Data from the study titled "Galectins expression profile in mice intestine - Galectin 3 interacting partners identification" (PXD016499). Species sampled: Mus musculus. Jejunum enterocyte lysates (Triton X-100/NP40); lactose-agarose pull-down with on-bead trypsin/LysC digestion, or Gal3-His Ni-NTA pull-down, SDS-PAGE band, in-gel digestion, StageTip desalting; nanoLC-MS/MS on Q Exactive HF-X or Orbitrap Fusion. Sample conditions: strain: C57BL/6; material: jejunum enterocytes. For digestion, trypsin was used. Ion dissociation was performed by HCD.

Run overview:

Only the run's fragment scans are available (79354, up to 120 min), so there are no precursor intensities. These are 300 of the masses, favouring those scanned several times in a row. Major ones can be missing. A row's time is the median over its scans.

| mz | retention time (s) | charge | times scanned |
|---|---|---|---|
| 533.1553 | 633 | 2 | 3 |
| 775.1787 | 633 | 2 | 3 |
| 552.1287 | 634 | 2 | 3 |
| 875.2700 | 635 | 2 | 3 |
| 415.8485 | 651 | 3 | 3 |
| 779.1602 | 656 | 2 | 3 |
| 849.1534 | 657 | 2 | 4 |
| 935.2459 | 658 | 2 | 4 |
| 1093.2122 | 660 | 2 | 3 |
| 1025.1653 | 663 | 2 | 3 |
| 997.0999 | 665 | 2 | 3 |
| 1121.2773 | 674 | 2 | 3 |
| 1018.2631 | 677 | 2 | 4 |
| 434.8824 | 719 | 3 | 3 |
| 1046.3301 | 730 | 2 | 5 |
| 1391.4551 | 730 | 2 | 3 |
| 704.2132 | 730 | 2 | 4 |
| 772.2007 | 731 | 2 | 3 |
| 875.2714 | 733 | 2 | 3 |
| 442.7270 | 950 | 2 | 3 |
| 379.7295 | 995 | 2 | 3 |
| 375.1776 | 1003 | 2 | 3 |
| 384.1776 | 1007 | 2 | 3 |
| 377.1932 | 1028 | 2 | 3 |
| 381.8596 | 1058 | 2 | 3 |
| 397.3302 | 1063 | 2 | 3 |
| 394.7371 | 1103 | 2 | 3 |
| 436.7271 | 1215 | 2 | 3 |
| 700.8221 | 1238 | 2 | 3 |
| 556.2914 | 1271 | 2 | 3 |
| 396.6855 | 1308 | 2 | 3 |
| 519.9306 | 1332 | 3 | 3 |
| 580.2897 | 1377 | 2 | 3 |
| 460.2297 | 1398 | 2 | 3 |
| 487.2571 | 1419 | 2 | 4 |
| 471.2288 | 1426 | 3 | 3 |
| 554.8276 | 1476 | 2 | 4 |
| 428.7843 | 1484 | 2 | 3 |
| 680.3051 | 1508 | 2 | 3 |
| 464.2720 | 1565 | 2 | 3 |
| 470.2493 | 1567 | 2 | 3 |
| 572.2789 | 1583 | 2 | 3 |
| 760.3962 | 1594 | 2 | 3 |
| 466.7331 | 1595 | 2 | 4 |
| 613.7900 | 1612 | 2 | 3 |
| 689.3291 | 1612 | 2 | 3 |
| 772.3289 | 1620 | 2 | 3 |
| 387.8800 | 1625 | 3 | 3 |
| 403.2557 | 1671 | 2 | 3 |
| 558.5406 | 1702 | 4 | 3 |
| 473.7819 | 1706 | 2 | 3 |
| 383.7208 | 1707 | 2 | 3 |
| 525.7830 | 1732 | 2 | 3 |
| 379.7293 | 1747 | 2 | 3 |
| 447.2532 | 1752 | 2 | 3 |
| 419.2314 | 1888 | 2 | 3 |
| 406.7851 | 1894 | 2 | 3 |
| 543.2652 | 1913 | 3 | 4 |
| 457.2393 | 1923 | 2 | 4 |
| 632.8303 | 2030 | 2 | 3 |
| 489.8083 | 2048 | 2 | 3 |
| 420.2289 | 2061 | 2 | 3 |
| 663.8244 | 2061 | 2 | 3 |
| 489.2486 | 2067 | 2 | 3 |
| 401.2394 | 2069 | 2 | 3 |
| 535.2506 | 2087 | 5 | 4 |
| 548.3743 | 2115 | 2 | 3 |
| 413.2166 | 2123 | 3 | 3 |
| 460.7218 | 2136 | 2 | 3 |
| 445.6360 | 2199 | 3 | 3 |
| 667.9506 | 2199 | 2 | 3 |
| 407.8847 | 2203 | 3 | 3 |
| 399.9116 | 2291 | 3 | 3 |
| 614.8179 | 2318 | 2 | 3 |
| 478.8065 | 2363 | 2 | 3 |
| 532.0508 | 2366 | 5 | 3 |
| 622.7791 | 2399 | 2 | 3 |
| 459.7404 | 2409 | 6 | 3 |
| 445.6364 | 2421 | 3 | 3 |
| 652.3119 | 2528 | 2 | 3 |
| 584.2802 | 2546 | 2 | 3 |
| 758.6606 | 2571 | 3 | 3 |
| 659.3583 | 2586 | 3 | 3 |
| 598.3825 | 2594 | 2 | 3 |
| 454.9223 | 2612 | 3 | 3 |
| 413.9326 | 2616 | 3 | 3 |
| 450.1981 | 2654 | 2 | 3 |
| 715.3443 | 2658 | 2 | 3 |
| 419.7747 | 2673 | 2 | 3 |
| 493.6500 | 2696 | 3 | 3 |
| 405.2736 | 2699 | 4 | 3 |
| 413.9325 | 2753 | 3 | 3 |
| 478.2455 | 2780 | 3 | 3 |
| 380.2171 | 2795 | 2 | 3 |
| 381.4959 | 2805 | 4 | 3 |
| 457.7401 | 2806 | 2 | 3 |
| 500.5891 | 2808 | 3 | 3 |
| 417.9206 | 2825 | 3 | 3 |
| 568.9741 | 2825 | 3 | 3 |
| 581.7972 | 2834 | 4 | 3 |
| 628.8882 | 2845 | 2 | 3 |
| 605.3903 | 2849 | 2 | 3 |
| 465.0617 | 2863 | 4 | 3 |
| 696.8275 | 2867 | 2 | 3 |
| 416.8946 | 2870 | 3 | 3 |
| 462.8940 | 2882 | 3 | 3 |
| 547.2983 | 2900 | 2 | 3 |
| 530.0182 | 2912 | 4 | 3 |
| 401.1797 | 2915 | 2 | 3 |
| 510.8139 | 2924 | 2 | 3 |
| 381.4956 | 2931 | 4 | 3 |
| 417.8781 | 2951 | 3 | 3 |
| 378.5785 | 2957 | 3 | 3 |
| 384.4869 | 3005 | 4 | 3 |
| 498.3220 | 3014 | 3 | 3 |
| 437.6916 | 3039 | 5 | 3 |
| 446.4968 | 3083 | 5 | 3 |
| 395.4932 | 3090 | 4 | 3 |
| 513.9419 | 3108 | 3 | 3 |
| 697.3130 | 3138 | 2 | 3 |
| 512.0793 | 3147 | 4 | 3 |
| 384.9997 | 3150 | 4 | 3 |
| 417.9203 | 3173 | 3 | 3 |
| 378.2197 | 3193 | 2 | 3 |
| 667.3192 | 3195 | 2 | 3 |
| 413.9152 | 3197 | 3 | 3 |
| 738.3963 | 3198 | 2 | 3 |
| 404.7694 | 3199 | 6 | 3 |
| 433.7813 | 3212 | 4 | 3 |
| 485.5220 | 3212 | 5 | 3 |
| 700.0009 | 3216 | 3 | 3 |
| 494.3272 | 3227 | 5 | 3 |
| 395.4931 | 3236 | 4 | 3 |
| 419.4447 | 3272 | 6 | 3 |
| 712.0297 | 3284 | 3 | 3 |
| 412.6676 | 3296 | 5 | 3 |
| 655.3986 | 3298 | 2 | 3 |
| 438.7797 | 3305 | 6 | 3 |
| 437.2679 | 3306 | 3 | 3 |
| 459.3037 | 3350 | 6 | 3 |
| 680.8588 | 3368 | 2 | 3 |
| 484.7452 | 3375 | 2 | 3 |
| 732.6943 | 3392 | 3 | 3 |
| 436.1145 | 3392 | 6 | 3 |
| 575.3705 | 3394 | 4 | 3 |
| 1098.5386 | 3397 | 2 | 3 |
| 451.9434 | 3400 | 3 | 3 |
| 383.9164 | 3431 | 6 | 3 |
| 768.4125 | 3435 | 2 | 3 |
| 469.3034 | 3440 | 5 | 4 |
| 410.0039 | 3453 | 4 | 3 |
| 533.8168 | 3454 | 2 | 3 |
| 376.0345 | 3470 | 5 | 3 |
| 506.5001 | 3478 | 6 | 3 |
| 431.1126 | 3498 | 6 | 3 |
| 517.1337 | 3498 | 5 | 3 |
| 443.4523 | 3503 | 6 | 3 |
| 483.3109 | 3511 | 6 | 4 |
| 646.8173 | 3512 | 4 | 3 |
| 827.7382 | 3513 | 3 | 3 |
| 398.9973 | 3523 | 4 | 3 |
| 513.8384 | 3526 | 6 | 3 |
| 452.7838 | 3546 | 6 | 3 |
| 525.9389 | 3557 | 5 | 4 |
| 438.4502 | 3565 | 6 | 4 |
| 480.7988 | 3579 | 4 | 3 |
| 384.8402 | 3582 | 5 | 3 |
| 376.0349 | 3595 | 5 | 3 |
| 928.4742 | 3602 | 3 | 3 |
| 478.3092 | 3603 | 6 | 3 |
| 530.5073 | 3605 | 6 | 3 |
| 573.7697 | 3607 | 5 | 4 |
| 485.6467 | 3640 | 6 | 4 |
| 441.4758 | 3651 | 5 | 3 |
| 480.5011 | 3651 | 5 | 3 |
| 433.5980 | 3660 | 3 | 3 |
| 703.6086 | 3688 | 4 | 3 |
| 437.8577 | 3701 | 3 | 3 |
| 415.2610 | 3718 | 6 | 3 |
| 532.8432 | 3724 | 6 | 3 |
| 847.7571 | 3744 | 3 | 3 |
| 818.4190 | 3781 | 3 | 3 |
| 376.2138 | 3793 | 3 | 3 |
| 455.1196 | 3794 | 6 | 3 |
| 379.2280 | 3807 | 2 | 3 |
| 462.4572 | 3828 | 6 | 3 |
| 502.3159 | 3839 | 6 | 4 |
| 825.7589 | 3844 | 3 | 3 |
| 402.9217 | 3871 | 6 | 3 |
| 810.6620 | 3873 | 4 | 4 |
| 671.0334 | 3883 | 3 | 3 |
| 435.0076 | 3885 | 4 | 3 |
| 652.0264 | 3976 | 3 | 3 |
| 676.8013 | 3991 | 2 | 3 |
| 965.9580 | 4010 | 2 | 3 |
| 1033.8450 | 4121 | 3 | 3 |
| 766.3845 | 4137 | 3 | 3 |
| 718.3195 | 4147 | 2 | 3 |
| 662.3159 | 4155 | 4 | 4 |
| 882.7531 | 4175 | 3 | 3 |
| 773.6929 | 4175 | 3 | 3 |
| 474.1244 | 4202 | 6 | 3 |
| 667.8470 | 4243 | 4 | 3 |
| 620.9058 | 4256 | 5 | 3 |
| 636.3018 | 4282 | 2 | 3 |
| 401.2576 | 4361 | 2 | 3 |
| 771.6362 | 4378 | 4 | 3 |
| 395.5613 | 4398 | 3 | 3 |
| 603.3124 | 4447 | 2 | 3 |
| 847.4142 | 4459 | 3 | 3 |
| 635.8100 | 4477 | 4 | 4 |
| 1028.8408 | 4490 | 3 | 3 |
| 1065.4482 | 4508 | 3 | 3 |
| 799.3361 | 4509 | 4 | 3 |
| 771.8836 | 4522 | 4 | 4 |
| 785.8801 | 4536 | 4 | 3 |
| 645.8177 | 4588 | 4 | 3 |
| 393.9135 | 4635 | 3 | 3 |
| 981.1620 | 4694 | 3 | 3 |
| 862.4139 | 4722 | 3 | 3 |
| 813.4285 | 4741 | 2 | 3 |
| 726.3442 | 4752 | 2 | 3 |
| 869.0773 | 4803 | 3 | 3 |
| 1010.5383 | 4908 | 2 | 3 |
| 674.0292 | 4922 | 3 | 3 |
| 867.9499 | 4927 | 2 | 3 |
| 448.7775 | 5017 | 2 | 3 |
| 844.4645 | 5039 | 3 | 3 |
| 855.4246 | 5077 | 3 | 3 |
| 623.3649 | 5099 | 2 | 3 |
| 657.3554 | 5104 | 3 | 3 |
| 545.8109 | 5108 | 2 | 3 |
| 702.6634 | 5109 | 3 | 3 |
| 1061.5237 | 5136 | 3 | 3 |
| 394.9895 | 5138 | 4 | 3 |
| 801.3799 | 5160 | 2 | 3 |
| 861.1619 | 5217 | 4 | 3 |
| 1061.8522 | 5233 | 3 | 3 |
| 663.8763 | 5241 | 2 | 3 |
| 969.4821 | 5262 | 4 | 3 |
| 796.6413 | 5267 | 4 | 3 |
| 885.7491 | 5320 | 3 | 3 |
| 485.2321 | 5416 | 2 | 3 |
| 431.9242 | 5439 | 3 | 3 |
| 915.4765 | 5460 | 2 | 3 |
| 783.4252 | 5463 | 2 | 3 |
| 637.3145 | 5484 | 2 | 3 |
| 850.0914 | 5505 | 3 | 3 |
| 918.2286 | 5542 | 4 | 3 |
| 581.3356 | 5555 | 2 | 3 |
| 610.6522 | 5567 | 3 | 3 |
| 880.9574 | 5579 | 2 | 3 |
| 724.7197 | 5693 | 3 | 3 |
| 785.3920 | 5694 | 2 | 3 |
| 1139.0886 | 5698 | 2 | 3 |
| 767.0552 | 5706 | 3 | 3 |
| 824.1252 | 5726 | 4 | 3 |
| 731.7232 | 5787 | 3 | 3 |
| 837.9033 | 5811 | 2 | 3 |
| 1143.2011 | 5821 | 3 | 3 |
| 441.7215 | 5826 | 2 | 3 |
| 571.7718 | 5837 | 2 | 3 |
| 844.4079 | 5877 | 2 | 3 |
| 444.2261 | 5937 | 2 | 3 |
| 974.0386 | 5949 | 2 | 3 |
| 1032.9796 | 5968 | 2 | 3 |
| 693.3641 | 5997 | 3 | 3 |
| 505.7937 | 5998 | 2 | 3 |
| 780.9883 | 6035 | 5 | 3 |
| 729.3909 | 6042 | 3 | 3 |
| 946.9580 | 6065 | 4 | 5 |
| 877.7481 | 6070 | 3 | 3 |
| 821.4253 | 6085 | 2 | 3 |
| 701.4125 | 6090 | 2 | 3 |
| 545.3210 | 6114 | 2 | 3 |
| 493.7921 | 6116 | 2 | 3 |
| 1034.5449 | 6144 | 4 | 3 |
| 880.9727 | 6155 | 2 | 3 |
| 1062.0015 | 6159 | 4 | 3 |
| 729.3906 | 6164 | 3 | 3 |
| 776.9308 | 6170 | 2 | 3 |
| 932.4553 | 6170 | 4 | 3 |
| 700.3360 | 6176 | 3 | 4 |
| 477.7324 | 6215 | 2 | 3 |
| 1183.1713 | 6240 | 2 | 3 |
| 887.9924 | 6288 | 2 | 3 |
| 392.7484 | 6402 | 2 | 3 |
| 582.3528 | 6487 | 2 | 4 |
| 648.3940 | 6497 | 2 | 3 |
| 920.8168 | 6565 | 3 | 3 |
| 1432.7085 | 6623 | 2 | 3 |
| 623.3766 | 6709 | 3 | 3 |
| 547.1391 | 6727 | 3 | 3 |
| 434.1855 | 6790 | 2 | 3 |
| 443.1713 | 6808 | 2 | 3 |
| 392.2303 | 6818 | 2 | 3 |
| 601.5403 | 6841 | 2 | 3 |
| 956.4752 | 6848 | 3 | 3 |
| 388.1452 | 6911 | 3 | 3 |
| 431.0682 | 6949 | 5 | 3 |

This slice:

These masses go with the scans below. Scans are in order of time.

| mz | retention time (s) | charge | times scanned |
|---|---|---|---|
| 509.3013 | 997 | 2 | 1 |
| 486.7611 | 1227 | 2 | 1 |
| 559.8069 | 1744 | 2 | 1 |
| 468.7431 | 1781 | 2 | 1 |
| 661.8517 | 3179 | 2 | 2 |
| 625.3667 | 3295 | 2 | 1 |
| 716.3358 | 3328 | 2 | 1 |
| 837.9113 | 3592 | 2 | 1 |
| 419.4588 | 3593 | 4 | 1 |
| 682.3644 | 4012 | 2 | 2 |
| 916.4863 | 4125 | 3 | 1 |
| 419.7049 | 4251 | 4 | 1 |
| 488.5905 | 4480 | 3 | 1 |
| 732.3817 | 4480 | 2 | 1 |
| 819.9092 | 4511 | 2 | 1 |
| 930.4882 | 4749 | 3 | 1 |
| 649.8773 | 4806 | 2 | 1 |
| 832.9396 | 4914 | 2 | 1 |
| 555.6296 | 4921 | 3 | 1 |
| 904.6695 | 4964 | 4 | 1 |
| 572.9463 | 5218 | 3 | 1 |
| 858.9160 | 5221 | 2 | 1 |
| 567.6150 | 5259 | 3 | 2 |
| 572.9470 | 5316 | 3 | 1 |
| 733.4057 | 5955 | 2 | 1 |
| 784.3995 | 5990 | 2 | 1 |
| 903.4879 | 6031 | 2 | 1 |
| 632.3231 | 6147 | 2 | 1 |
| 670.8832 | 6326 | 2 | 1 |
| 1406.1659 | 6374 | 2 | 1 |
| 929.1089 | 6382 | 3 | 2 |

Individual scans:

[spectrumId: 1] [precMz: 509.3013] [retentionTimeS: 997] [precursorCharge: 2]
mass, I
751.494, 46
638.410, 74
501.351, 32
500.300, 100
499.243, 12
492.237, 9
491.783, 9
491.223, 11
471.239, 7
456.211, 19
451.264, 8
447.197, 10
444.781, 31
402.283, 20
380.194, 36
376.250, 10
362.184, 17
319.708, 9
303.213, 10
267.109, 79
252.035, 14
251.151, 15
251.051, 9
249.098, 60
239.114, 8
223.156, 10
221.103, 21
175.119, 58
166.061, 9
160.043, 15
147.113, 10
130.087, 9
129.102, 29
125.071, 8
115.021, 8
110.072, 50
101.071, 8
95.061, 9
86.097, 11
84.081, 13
Explained peaks:
y1 +R 175.119
y2 +K 303.213
y3 +V 402.283
y4 +V 501.351
y5 +H 638.410
y5²⁺ 319.708
y6 +L 751.494
y6²⁺ 376.250
y7²⁺ +H 444.781
b2 +EH 267.109
b3 +L 380.194
b2-H2O 249.098
b3-H2O 362.184
b4-H2O 499.243
a2 239.114
prec-H2O²⁺ 500.300
int HL-CO 223.156
int HL 251.151
imm(K-NH3) 84.081
imm(L/I) 86.097
imm(H) 110.072
Rank 1: EHLHVVKR - 99%

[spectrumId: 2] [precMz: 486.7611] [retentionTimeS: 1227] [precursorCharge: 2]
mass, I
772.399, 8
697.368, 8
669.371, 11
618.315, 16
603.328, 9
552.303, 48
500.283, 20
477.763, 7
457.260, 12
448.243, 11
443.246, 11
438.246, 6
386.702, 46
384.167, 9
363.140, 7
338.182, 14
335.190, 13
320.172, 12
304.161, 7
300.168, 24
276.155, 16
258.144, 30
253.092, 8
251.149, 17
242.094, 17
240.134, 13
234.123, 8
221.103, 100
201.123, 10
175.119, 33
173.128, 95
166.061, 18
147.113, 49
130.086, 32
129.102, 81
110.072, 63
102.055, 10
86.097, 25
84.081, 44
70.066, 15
Explained peaks:
y1 +K 147.113
y2 +E 276.155
y4 +YL 552.303
b2 +RY 320.172
b5 +TYL 697.368
y1-H2O 129.102
y1-NH3 130.086
y2-H2O 258.144
a5 669.371
imm(K-NH3) 84.081
imm(L/I) 86.097
imm(E) 102.055
Rank 1: RYTYLEK - 95%

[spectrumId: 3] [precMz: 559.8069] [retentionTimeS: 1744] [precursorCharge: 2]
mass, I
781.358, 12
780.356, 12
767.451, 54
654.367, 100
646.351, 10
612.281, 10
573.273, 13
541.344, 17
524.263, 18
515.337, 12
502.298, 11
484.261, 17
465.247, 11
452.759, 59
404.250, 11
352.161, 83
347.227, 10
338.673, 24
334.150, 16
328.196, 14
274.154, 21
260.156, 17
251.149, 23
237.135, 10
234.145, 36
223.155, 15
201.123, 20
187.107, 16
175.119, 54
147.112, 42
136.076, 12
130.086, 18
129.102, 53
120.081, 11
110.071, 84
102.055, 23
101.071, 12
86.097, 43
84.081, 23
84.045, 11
Explained peaks:
y1 +R 175.119
y4 +AHT 484.261
y6 +GI 654.367
y7 +L 767.451
y8²⁺ +H 452.759
b3 +DVH 352.161
b4 +L 465.247
b3-H2O 334.150
a2 187.107
int HL-CO 223.155
int VH 237.135
int HL 251.149
imm(L/I) 86.097
imm(H) 110.071
Rank 1: DVHLGIAHTR - 99%

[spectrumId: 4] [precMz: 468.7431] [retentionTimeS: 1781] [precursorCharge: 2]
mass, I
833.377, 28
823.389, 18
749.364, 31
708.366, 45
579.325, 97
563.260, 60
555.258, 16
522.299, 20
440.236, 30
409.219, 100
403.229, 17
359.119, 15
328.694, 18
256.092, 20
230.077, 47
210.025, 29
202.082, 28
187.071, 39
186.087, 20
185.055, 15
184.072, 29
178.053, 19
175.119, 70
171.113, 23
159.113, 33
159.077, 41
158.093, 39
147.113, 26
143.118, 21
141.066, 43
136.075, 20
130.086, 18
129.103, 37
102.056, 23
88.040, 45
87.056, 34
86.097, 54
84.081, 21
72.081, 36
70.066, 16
Explained peaks:
y1 +K 147.113
b2 +NA 186.087
y1-H2O 129.103
y1-NH3 130.086
a1 87.056
a2 158.093
imm(K-NH3) 84.081
imm(L/I) 86.097
imm(E) 102.056
imm(Y) 136.075
Rank 1: NALEAYQK - 85%

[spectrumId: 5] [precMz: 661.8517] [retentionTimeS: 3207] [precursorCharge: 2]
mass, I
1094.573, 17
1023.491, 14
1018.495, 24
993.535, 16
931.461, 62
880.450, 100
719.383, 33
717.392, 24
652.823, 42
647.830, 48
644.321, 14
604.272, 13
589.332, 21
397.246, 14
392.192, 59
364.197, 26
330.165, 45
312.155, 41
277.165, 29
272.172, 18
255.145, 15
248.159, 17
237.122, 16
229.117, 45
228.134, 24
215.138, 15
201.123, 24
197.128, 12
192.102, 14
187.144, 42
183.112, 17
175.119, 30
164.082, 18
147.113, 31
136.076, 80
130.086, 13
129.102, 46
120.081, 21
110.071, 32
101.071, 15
Explained peaks:
y1 +K 147.113
y2 +T 248.159
y5 +NNL 589.332
y6 +Q 717.392
y7 +Y 880.450
y8 +I 993.535
y9 +T 1094.573
b2 +LN(+0.98) 229.117
b3 +T 330.165
y1-H2O 129.102
y1-NH3 130.086
b3-H2O 312.155
a2 201.123
imm(Q) 101.071
imm(Y) 136.076
Rank 1: LN(+0.98)TIYQNNLTK - 98%

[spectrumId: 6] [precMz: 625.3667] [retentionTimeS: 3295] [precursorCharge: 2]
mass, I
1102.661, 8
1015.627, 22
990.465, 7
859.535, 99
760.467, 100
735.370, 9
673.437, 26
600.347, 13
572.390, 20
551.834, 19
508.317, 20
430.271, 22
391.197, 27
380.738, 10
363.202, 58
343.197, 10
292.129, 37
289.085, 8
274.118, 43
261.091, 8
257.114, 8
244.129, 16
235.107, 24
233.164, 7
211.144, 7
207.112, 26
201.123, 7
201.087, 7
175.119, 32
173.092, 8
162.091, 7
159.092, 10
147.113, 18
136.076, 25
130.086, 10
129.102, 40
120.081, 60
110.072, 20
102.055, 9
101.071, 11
Explained peaks:
y1 +R 175.119
y5 572.390
y6 +T 673.437
y7 +S 760.467
y7²⁺ 380.738
y8 +V 859.535
y8²⁺ 430.271
y10 +GV 1015.627
y10²⁺ 508.317
y11 +S 1102.661
y11²⁺ 551.834
b2 +FS 235.107
b3 +G 292.129
b4 +V 391.197
b8 735.370
b3-H2O 274.118
a2 207.112
a4 363.202
int SGV 244.129
int SGVV 343.197
imm(F) 120.081
Rank 1: FSGVVSTGLKVR - 99%

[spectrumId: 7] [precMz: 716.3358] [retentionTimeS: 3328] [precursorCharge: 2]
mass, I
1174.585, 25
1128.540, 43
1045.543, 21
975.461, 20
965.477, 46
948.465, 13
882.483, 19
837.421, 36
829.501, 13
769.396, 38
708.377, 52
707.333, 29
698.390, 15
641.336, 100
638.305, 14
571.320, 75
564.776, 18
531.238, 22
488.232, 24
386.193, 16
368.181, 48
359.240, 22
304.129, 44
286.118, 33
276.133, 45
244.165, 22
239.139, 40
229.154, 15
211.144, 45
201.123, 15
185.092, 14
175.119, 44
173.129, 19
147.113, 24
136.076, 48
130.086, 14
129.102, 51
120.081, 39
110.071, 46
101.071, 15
Explained peaks:
y1 +R 175.119
y3 +LA 359.240
y5 +PD 571.320
y6 +H 708.377
y7 +E 837.421
y8 +Q 965.477
y9 +Y 1128.540
y9²⁺ 564.776
y10²⁺ +F 638.305
b2 +(+42.01)-NF 304.129
b2-H2O 286.118
a2 276.133
prec-H2O²⁺ 707.333
imm(Q) 101.071
imm(H) 110.071
imm(F) 120.081
imm(Y) 136.076
Rank 1: (+42.01)-NFYQEHPDLAR - 80%

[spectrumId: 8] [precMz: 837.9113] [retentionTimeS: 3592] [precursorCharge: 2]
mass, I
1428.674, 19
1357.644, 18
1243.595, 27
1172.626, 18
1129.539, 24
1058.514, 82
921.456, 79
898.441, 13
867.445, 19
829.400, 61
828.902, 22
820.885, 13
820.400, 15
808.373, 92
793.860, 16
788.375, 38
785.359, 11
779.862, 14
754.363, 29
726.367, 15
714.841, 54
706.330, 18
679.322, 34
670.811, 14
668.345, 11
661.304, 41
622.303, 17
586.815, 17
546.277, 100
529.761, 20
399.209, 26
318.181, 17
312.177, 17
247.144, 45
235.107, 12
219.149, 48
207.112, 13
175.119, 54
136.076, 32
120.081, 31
Explained peaks:
y1 +R 175.119
y2 +H 312.177
y3 +S 399.209
y4 +F 546.277
y5 +D 661.304
y6 +F 808.373
y7 +L 921.456
y8 +H 1058.514
y8²⁺ 529.761
y10 +GQ 1243.595
y10²⁺ 622.303
y11 +N 1357.644
y11²⁺ 679.322
y12 +A 1428.674
y12²⁺ 714.841
y13²⁺ +F 788.375
b2 +VF 247.144
b3 +A 318.181
b7 754.363
b8 +L 867.445
b10 +FD 1129.539
y11-NH3²⁺ 670.811
y12-NH3²⁺ 706.330
y13-NH3²⁺ 779.862
a2 219.149
a7 726.367
prec-H2O²⁺ 828.902
prec-NH3²⁺ 829.400
int FS-CO 207.112
int FS 235.107
imm(F) 120.081
Rank 1: VFANGQHLFDFSHR - 99%

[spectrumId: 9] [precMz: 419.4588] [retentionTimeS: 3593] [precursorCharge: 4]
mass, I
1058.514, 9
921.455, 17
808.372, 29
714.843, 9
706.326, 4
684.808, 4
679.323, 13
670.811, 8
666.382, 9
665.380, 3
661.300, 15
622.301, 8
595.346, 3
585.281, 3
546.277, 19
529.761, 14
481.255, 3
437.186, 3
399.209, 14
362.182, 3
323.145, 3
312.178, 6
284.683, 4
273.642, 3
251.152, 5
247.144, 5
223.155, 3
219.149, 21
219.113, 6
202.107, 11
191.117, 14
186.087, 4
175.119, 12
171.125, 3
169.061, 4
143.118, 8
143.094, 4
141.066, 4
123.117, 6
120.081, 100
Same neutral mass as scan 8, in a different charge state and at about the same time. The peaks in common include that scan's y5, y6, y7, y8, y8²⁺, y10²⁺, y11²⁺ and y12²⁺.
Explained peaks:
y1 +R 175.119
y2 +H 312.178
y3 +S 399.209
y4 +F 546.277
y4²⁺ 273.642
y5 +D 661.300
y6 +F 808.372
y7 +L 921.455
y8 +H 1058.514
y8²⁺ 529.761
y10²⁺ +GQ 622.301
y11²⁺ +N 679.323
y12²⁺ +A 714.843
b2 +VF 247.144
y9-NH3²⁺ 585.281
y11-NH3²⁺ 670.811
y12-NH3²⁺ 706.326
a2 219.149
int AN 186.087
int FA-CO 191.117
int FA 219.113
int HL-CO 223.155
int HL 251.152
int GQH 323.145
int NGQH 437.186
imm(F) 120.081
Rank 1: VFANGQHLFDFSHR - 99%

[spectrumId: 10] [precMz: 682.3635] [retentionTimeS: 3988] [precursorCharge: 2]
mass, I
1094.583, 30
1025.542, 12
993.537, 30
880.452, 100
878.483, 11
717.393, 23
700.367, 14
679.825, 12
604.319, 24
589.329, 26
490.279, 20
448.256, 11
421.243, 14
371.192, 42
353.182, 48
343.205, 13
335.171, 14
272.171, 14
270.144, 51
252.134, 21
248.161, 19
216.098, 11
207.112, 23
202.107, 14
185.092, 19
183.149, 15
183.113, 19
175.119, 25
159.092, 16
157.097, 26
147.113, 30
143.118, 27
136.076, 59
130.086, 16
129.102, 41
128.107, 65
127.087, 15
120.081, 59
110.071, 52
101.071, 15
Relative to scan 5, the neutral mass is about 41.02 Da heavier. Recurring here: that scan's y1, y2, y5, y6, y7, y8 and y9. Shifted by that mass: scan 5's b2 to 270.144, b3 to 371.192.
Explained peaks:
y1 +K 147.113
y2 +T 248.161
y5 +NNL 589.329
y6 +Q 717.393
y7 +Y 880.452
y8 +I 993.537
y9 +T 1094.583
b2 +(+42.01)-LN 270.144
b3 +T 371.192
y1-H2O 129.102
y1-NH3 130.086
y6-NH3 700.367
b2-H2O 252.134
b3-H2O 353.182
a1 128.107
int NT 216.098
imm(Q) 101.071
imm(Y) 136.076
Rank 1: (+42.01)-LNTIYQNNLTK - 85%

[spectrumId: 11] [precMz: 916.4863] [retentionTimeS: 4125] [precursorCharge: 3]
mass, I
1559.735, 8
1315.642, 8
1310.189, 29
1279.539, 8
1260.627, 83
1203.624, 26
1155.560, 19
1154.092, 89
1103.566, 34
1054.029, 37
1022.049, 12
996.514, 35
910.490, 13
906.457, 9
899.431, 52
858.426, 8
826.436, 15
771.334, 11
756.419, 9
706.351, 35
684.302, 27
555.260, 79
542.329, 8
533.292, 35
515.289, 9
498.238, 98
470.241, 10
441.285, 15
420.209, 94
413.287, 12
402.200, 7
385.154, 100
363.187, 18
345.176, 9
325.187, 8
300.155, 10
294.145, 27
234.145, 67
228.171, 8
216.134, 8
Explained peaks:
y6 706.351
y8 +TV 906.457
y16²⁺ 858.426
y18²⁺ +YI 996.514
y19²⁺ +D 1054.029
y20²⁺ +V 1103.566
y21²⁺ +T 1154.092
y22²⁺ +V 1203.624
y23²⁺ +N 1260.627
y24²⁺ +V 1310.189
b2 +KV 228.171
b4 +NV 441.285
b5 +T 542.329
b7 +VD 756.419
b3-NH3 325.187
a4 413.287
prec-H2O³⁺ 910.490
Rank 1: KVNVTVDYIRPASPATETVPAFSER - 90%

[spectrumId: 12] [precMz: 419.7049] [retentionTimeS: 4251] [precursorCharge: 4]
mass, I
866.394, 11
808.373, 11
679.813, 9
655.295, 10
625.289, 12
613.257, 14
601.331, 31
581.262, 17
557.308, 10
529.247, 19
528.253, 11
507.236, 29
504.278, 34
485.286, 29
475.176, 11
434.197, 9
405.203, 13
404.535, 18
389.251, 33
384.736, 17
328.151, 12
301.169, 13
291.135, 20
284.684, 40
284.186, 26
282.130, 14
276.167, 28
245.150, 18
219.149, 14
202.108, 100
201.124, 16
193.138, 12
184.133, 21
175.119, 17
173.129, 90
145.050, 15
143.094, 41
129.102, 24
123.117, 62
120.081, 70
Explained peaks: no ion series assigned
Rank 1: unknown

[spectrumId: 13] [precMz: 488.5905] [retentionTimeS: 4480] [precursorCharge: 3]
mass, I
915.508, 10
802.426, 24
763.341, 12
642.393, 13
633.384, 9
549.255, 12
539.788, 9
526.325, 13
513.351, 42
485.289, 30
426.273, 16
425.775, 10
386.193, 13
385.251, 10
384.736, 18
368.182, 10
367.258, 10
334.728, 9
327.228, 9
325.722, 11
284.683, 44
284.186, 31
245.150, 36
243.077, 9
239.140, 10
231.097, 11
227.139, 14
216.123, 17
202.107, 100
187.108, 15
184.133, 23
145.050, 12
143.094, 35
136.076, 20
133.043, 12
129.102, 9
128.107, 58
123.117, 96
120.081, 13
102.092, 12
Explained peaks:
y4 513.351
y5 +E 642.393
y6 +C(+57.02) 802.426
y7 +L 915.508
y8²⁺ +Y 539.788
b3 +(+42.01)-ITE 386.193
b4 +Y 549.255
y1-H2O 129.102
b2-H2O 239.140
b3-H2O 368.182
a1 128.107
imm(C(cam)) 133.043
imm(Y) 136.076
Rank 1: (+42.01)-ITEYLC(+57.02)EPLRK - 90%

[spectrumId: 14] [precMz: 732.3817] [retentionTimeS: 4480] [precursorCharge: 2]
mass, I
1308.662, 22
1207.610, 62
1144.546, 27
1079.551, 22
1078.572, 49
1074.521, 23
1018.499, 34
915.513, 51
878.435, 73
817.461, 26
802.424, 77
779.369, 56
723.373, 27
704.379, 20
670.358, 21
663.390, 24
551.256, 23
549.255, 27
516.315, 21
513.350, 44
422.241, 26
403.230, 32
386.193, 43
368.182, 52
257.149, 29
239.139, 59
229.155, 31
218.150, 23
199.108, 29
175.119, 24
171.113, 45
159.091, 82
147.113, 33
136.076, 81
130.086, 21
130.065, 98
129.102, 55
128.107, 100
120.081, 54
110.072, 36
Same neutral mass as scan 13, in a different charge state and at about the same time. Recurring here: that scan's b3, b4, y4, y6 and y7.
Explained peaks:
y1 +K 147.113
y4 +PLR 513.350
y6 +C(+57.02)E 802.424
y7 +L 915.513
y8 +Y 1078.572
y9 +E 1207.610
y10 +T 1308.662
b2 +(+42.01)-IT 257.149
b3 +E 386.193
b4 +Y 549.255
y1-H2O 129.102
y1-NH3 130.086
b2-H2O 239.139
b3-H2O 368.182
a1 128.107
a2 229.155
prec-H2O²⁺ 723.373
imm(Y) 136.076
Rank 1: (+42.01)-ITEYLC(+57.02)EPLRK - 90%

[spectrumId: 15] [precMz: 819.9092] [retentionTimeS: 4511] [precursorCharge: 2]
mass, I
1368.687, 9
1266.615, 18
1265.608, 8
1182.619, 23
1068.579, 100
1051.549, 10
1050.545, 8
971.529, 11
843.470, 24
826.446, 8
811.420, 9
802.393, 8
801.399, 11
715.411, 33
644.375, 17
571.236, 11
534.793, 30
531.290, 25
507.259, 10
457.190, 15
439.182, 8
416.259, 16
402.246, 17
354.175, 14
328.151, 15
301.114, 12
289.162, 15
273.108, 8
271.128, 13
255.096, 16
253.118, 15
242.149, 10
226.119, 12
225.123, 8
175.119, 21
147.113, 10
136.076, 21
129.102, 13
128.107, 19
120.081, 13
Explained peaks:
y1 +R 175.119
y2 +N 289.162
y3 +I 402.246
y4 +E 531.290
y5 +L 644.375
y6 +A 715.411
y7 +Q 843.470
y8 +Q 971.529
y9 +P 1068.579
y9²⁺ 534.793
y10 +N 1182.619
y12 +GE 1368.687
b2 +(+42.01)-LD 271.128
b3 +G 328.151
b4 +E 457.190
b5 +N 571.236
y7-NH3 826.446
y9-NH3 1051.549
b2-H2O 253.118
b4-H2O 439.182
a1 128.107
int PQ 226.119
int GEN 301.114
int PQQ 354.175
Rank 1: (+42.01)-LDGENPQQALEINR - 80%

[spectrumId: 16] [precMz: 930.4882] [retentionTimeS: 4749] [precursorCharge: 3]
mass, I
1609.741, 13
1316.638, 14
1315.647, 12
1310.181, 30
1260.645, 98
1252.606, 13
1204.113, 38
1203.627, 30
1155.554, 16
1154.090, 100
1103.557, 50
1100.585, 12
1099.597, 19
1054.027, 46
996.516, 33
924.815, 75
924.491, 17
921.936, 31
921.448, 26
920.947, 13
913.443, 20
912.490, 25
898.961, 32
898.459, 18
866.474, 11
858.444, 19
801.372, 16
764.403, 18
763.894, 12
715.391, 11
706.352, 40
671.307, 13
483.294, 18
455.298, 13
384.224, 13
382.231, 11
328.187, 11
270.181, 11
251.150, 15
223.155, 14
Explained peaks:
y6 706.352
y16²⁺ 858.444
y18²⁺ +YI 996.516
y19²⁺ +D 1054.027
y20²⁺ +V 1103.557
y21²⁺ +T 1154.090
y22²⁺ +V 1203.627
y23²⁺ +N 1260.645
y24²⁺ +V 1310.181
b2 +K(+42.01)V 270.181
b3 +N 384.224
b4 +V 483.294
a4 455.298
prec-H2O³⁺ 924.491
prec-NH3³⁺ 924.815
Rank 1: K(+42.01)VNVTVDYIRPASPATETVPAFSER - 40%

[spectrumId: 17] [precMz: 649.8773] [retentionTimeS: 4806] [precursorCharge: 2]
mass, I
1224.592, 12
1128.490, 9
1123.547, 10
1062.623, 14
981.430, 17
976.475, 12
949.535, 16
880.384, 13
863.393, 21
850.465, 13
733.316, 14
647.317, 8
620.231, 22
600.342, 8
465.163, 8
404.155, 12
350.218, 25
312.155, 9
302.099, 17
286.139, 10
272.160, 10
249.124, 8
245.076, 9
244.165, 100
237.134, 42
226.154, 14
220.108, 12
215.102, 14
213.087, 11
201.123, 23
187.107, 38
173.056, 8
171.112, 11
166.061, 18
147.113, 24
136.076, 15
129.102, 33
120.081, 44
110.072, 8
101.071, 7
Explained peaks:
y1 +K 147.113
y8 850.465
y9 +V 949.535
y10 +L 1062.623
y11²⁺ +H 600.342
b2 +VH 237.134
b3 +L 350.218
y1-H2O 129.102
y2-NH3 187.107
imm(H) 110.072
imm(F) 120.081
Rank 1: VHLVGIDIFTGK - 90%
Probable second peptide in the scan: IGDEYFTFITDC(+57.02)KDPK, charge 3, m/z 650.31; its peaks: b2 171.112, y2 244.165, b3 286.139, y5 647.317, y7 863.393, y8 976.475, y9 1123.547, y10 1224.592

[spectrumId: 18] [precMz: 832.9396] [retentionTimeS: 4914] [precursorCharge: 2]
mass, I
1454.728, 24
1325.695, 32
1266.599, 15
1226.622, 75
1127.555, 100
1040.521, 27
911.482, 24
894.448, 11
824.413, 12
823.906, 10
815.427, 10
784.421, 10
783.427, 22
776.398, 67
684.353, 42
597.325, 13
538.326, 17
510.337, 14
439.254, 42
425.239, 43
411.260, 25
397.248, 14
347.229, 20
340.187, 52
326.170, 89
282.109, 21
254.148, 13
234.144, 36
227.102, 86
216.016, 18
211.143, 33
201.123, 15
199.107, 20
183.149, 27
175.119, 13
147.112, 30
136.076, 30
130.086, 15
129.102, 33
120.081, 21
Explained peaks:
y1 +K 147.112
y2 +S 234.144
y3 +L 347.229
y5 +SY 597.325
y6 +S 684.353
y7 +V 783.427
y8 +Q 911.482
y9 +E 1040.521
y10 +S 1127.555
y11 +V 1226.622
y12 +V 1325.695
y13 +E 1454.728
y14²⁺ +P 776.398
b2 +IP 211.143
b3 +E 340.187
b4 +V 439.254
b5 +V 538.326
y1-H2O 129.102
y1-NH3 130.086
y8-NH3 894.448
a2 183.149
a4 411.260
int PE-CO 199.107
int LS 201.123
int PE 227.102
int PEV 326.170
int PEVV 425.239
imm(Y) 136.076
Rank 1: IPEVVSEQVSSYLSK - 99%

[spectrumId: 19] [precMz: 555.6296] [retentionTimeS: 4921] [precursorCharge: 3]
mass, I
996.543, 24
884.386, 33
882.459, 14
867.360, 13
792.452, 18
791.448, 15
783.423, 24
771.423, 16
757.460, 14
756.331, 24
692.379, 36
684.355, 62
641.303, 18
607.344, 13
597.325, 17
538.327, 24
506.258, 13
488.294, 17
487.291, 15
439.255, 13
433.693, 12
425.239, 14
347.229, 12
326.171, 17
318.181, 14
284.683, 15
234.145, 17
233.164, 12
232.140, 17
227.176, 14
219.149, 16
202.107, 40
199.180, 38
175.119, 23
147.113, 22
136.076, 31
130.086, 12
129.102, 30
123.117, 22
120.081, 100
Same neutral mass as scan 18, at another charge and at about the same time. Recurring here: scan 18's b4, b5, y1, y2, y3, y5, y6 and y7.
Explained peaks:
y1 +K 147.113
y2 +S 234.145
y3 +L 347.229
y5 +SY 597.325
y6 +S 684.355
y7 +V 783.423
b4 439.255
b5 +V 538.327
b8 +SEQ 882.459
y1-H2O 129.102
y1-NH3 130.086
b6-H2O 607.344
int PEV 326.171
int PEVV 425.239
imm(Y) 136.076
Rank 1: IPEVVSEQVSSYLSK - 99%

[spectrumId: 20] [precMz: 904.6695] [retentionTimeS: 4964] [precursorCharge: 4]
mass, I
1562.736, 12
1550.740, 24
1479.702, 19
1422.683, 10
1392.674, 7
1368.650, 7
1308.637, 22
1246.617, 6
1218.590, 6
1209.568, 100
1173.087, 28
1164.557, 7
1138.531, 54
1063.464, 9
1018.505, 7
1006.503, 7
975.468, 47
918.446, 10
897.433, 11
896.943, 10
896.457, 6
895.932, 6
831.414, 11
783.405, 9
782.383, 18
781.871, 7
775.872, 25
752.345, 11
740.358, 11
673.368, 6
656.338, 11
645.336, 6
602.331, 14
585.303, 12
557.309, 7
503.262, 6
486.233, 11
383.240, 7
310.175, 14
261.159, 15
Explained peaks:
y2 +YK 310.175
y6 752.345
y9 +SSH 1063.464
y14 1562.736
y14²⁺ 781.871
y21²⁺ 1173.087
y21³⁺ 782.383
y22²⁺ +F 1246.617
y22³⁺ 831.414
y24²⁺ +DE 1368.650
y21-NH3²⁺ 1164.557
Rank 1: SIDDTSNFDEFPESDILKPTVTTSSHPETDYK - 60%

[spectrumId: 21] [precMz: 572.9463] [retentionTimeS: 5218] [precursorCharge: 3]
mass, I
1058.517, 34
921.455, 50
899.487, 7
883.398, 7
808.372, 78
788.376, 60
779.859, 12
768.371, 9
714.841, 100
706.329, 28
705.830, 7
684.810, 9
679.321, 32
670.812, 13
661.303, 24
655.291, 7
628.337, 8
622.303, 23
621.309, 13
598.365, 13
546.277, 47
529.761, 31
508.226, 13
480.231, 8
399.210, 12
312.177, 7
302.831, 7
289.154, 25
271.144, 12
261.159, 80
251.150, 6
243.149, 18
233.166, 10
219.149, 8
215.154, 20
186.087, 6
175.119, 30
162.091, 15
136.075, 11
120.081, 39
Compared with scan 8, the neutral mass is about 42.01 Da heavier. Shared peaks include scan 8's y6, y7, y8, y8²⁺, y10²⁺, y11²⁺, y12²⁺ and y13²⁺. Shifted by that mass: scan 8's b2 to 289.154.
Explained peaks:
y1 +R 175.119
y2 +H 312.177
y3 +S 399.210
y4 +F 546.277
y5 +D 661.303
y6 +F 808.372
y7 +L 921.455
y8 +H 1058.517
y8²⁺ 529.761
y10²⁺ +GQ 622.303
y11²⁺ +N 679.321
y12²⁺ +A 714.841
y13²⁺ +F 788.376
b2 +(+42.01)-VF 289.154
y11-NH3²⁺ 670.812
y12-H2O²⁺ 705.830
y12-NH3²⁺ 706.329
y13-NH3²⁺ 779.859
b2-H2O 271.144
a2 261.159
int AN 186.087
int HL 251.150
imm(F) 120.081
Rank 1: (+42.01)-VFANGQHLFDFSHR - 85%

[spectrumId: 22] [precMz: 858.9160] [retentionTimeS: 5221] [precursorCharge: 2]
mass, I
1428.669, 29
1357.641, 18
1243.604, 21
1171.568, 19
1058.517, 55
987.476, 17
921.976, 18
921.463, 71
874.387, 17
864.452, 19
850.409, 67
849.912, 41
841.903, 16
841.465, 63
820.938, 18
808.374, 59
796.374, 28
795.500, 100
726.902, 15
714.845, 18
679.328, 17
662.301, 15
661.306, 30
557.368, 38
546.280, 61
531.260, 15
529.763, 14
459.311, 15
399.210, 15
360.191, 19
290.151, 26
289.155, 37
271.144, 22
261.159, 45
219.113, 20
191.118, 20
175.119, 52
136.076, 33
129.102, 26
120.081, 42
The same neutral mass as scan 21, at another charge and at about the same time. Shared peaks include that scan's y4, y5, y6, y7, y8, y8²⁺, y11²⁺ and y12²⁺.
Explained peaks:
y1 +R 175.119
y3 +SH 399.210
y4 +F 546.280
y5 +D 661.306
y6 +F 808.374
y7 +L 921.463
y8 +H 1058.517
y8²⁺ 529.763
y10 +GQ 1243.604
y11 +N 1357.641
y11²⁺ 679.328
y12 +A 1428.669
y12²⁺ 714.845
b2 +(+42.01)-VF 289.155
b3 +A 360.191
b5 +NG 531.260
b7 +QH 796.374
b10 +LFD 1171.568
b2-H2O 271.144
a2 261.159
prec-H2O²⁺ 849.912
prec-NH3²⁺ 850.409
int FA-CO 191.118
int FA 219.113
imm(F) 120.081
Rank 1: (+42.01)-VFANGQHLFDFSHR - 85%

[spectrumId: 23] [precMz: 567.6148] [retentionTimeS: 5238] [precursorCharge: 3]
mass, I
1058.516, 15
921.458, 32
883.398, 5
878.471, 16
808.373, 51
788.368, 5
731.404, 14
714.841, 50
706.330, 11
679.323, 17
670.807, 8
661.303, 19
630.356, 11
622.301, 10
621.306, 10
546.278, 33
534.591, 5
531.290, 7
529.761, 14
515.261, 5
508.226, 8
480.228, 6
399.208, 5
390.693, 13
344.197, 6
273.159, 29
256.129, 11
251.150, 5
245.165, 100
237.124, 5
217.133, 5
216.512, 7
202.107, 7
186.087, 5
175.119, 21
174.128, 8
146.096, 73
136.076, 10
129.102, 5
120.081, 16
Relative to scan 8, the neutral mass is about 26.01 Da heavier. The peaks in common include that scan's y6, y7, y8, y8²⁺, y10²⁺, y11²⁺, y12²⁺ and y13²⁺. Shifted by that mass: that scan's b2 to 273.159, b3 to 344.197.
Explained peaks:
y1 +R 175.119
y3 +SH 399.208
y4 +F 546.278
y5 +D 661.303
y6 +F 808.373
y7 +L 921.458
y8 +H 1058.516
y8²⁺ 529.761
y10²⁺ +GQ 622.301
y11²⁺ +N 679.323
y12²⁺ +A 714.841
y13²⁺ +F 788.368
b2 +(+26.02)-VF 273.159
b3 +A 344.197
b5 +NG 515.261
b7²⁺ +QH 390.693
y11-NH3²⁺ 670.807
y12-NH3²⁺ 706.330
a2 245.165
int AN 186.087
int HL 251.150
imm(F) 120.081
Rank 1: (+26.02)-VFANGQHLFDFSHR - 85%

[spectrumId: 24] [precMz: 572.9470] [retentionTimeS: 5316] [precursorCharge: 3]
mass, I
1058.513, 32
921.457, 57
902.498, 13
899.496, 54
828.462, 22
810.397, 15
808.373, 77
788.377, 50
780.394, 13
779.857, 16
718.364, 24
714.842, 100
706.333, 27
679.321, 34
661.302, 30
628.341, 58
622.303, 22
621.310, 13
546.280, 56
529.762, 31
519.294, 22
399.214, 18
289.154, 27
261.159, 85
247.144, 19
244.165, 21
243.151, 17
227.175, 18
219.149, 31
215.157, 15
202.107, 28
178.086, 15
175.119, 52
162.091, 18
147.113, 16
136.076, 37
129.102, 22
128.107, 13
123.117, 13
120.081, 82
Same neutral mass as scan 22, in a different charge state, but 2 min later. Shared peaks include that scan's y4, y5, y6, y7, y8, y8²⁺, y11²⁺ and y12²⁺.
Explained peaks:
y1 +R 175.119
y3 +SH 399.214
y4 +F 546.280
y5 +D 661.302
y6 +F 808.373
y7 +L 921.457
y8 +H 1058.513
y8²⁺ 529.762
y10²⁺ +GQ 622.303
y11²⁺ +N 679.321
y12²⁺ +A 714.842
y13²⁺ +F 788.377
b2 +(+42.01)-VF 289.154
y12-NH3²⁺ 706.333
y13-NH3²⁺ 779.857
a2 261.159
imm(F) 120.081
Rank 1: (+42.01)-VFANGQHLFDFSHR - 85%

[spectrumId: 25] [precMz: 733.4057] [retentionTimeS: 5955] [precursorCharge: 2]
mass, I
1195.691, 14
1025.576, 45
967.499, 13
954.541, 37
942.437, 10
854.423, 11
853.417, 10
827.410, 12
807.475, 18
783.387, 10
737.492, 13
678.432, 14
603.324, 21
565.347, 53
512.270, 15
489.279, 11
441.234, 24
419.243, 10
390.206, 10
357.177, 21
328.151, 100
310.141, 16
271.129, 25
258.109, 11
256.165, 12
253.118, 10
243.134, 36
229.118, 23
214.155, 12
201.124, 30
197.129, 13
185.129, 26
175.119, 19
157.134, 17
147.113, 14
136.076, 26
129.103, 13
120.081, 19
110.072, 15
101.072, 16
Explained peaks:
y1 +K 147.113
y5 565.347
y6 +I 678.432
y7 +E 807.475
y8 +F 954.541
y9 +A 1025.576
y11 +GL 1195.691
b2 +(+42.01)-DL 271.129
b3 +G 328.151
b4 +L 441.234
b5 +A 512.270
y1-H2O 129.103
b2-H2O 253.118
b3-H2O 310.141
a2 243.134
int LA-CO 157.134
int LA 185.129
int IPAH 419.243
imm(H) 110.072
imm(F) 120.081
Rank 1: (+42.01)-DLGLAFEIPAHIK - 70%

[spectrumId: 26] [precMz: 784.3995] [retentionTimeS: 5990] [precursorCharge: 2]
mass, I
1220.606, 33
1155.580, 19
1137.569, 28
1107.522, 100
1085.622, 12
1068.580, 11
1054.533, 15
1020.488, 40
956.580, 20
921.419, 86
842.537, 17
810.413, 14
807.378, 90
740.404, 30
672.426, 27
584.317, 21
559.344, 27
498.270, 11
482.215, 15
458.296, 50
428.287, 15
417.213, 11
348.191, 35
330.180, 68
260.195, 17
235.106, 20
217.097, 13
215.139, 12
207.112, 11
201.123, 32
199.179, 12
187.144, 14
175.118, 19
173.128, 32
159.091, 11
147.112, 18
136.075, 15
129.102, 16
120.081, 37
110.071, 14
Explained peaks:
y1 +R 175.118
y3 +FC(+57.02) 482.215
y6 +PVE 807.378
y7 +N 921.419
y8 +V 1020.488
y9 +S 1107.522
y10 +L 1220.606
b2 +FS 235.106
b3 +L 348.191
b2-H2O 217.097
b3-H2O 330.180
a2 207.112
int SL-CO 173.128
int SL 201.123
imm(F) 120.081
Rank 1: FSLLSVNPVEFC(+57.02)R - 99%

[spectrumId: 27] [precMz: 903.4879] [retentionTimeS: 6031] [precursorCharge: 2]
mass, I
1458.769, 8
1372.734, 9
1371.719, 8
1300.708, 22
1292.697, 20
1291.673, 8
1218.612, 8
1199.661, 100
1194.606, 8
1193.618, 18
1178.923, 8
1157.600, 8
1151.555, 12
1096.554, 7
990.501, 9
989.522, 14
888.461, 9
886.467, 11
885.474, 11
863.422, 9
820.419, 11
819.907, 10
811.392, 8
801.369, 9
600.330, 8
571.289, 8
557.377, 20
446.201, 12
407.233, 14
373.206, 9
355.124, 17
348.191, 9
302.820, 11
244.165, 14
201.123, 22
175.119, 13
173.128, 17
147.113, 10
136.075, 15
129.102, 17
Explained peaks:
y1 +R 175.119
y5 557.377
y8 +TDD 888.461
y9 +T 989.522
y11 +PL 1199.661
y11²⁺ 600.330
y12 +T 1300.708
y14 +SA 1458.769
b2 +SL 201.123
b3 +F 348.191
a2 173.128
Rank 1: SLFSATPLTTDDGVLLR - 99%

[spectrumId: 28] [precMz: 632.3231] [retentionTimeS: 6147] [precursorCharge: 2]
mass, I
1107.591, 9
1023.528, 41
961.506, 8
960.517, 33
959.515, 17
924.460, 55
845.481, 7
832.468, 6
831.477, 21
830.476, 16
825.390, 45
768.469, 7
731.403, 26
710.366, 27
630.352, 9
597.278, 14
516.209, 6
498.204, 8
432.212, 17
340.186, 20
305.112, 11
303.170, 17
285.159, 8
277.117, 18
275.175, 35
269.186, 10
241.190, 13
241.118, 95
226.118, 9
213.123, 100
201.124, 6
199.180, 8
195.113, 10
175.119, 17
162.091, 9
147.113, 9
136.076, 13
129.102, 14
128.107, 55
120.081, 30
Explained peaks:
y1 +R 175.119
y4 +VC(+57.02)Y 597.278
y5 +L 710.366
y6 +D 825.390
y7 +V 924.460
y8 +V 1023.528
b2 +(+26.02)-DV 241.118
b3 +V 340.186
a2 213.123
imm(Y) 136.076
Rank 1: (+26.02)-DVVVDLVC(+57.02)YR - 80%

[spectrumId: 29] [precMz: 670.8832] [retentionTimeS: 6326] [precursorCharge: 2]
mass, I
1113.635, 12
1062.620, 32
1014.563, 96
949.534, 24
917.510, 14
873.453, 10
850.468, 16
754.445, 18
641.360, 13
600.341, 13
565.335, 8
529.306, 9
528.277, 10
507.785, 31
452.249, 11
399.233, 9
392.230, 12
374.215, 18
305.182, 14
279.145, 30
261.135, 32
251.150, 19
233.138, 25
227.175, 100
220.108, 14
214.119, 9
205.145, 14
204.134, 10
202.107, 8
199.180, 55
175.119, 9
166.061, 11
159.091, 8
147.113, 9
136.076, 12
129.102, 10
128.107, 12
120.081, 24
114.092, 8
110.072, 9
Against scan 17, this peptide measures about 42.01 Da heavier. Shared peaks include scan 17's y1, y8, y9, y10 and y11²⁺. Shifted by that mass: that scan's b2 to 279.145, b3 to 392.230.
Explained peaks:
y1 +K 147.113
y2 +G 204.134
y3 +T 305.182
y4 +F 452.249
y5 +I 565.335
y8 +GID 850.468
y9 +V 949.534
y10 +L 1062.620
y11²⁺ +H 600.341
b2 +(+42.01)-VH 279.145
b3 +L 392.230
y1-H2O 129.102
b2-H2O 261.135
b3-H2O 374.215
a1 114.092
a2 251.150
imm(H) 110.072
imm(F) 120.081
Rank 1: (+42.01)-VHLVGIDIFTGK - 85%

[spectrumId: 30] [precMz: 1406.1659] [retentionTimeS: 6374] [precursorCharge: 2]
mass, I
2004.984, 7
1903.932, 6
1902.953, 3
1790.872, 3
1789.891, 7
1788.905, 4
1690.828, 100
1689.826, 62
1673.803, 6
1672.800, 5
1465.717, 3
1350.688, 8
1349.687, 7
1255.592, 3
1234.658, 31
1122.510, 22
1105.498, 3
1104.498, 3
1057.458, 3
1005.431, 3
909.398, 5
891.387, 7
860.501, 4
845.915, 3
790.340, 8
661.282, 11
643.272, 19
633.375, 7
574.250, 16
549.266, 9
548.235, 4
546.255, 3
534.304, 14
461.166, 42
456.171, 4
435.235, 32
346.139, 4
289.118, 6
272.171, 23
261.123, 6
Explained peaks:
y2 +PR 272.171
y3 +Y 435.235
y4 +V 534.304
y5 +V 633.375
y7 +NL 860.501
y10 +PYN 1234.658
y11 +D 1349.687
y14 +PQD 1689.826
y15 +V 1788.905
b2 +(+26.02)-DF 289.118
b3 +G 346.139
b4 +D 461.166
b5 +L 574.250
b6 +S 661.282
b8 +FT 909.398
b10 +NV 1122.510
y14-NH3 1672.800
b6-H2O 643.272
b7-H2O 790.340
b8-H2O 891.387
b9-H2O 1005.431
b10-H2O 1104.498
a2 261.123
a5 546.255
int PQDD 456.171
b10-H2O 13C 1105.498
y11 13C 1350.688
y14-NH3 13C 1673.803
y14 13C 1690.828
Rank 1: (+26.02)-DFGDLSFTNVPQDDPYNNLVVYPR - 90%

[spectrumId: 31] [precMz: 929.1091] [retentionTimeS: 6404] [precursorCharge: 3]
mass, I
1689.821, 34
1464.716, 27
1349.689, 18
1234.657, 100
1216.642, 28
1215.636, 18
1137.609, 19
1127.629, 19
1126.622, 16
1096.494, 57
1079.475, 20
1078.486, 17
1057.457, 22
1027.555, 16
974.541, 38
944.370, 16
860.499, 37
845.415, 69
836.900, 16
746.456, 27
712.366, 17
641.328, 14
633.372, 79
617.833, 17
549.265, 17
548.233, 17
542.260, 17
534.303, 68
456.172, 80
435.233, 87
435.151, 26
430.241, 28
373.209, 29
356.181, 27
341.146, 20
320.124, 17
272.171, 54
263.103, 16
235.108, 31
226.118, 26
Relative to scan 30, this peptide measures about 26.01 Da lighter. Recurring here: that scan's y2, y3, y4, y5, y7, y10, y11 and y14. Shifted by that mass: scan 30's b2 to 263.103, b3 to 320.124, b4 to 435.151, b5 to 548.233, b10 to 1096.494.
Explained peaks:
y2 +PR 272.171
y3 +Y 435.233
y4 +V 534.303
y5 +V 633.372
y6 +L 746.456
y7 +N 860.499
y8 +N 974.541
y9 +Y 1137.609
y10 +P 1234.657
y10²⁺ 617.833
y11 +D 1349.689
y12 +D 1464.716
y14 +PQ 1689.821
y14²⁺ 845.415
b2 +DF 263.103
b3 +G 320.124
b4 +D 435.151
b5 +L 548.233
b10 1096.494
y14-NH3²⁺ 836.900
b10-H2O 1078.486
b10-NH3 1079.475
a2 235.108
int PQ 226.118
int PQD 341.146
int PQDD 456.172
Rank 1: DFGDLSFTNVPQDDPYNNLVVYPR - 99%

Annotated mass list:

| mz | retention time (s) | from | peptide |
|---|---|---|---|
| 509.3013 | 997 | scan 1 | EHLHVVKR |
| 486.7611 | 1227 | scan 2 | RYTYLEK |
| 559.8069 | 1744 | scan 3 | DVHLGIAHTR |
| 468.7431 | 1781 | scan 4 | NALEAYQK |
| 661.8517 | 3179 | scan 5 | LN(+0.98)TIYQNNLTK |
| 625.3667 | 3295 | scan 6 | FSGVVSTGLKVR |
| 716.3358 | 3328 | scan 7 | (+42.01)-NFYQEHPDLAR (uncertain) |
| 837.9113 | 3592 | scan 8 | VFANGQHLFDFSHR |
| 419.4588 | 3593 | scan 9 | VFANGQHLFDFSHR |
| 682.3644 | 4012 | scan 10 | (+42.01)-LNTIYQNNLTK |
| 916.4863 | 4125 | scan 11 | KVNVTVDYIRPASPATETVPAFSER |
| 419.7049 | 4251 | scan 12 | unassigned |
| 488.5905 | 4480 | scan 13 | (+42.01)-ITEYLC(+57.02)EPLRK |
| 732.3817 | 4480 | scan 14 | (+42.01)-ITEYLC(+57.02)EPLRK |
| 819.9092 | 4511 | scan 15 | (+42.01)-LDGENPQQALEINR (uncertain) |
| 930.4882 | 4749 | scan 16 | K(+42.01)VNVTVDYIRPASPATETVPAFSER (only a guess) |
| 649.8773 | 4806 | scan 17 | VHLVGIDIFTGK |
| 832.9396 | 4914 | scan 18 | IPEVVSEQVSSYLSK |
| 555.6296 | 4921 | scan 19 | IPEVVSEQVSSYLSK |
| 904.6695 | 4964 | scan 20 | SIDDTSNFDEFPESDILKPTVTTSSHPETDYK (uncertain) |
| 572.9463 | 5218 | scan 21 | (+42.01)-VFANGQHLFDFSHR |
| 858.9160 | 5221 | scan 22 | (+42.01)-VFANGQHLFDFSHR |
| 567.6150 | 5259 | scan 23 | (+26.02)-VFANGQHLFDFSHR |
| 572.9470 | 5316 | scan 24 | (+42.01)-VFANGQHLFDFSHR |
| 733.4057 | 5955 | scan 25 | (+42.01)-DLGLAFEIPAHIK (uncertain) |
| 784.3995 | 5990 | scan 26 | FSLLSVNPVEFC(+57.02)R |
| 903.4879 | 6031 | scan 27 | SLFSATPLTTDDGVLLR |
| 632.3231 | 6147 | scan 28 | (+26.02)-DVVVDLVC(+57.02)YR (uncertain) |
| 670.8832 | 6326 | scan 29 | (+42.01)-VHLVGIDIFTGK |
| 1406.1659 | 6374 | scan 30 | (+26.02)-DFGDLSFTNVPQDDPYNNLVVYPR |
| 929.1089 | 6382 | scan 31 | DFGDLSFTNVPQDDPYNNLVVYPR |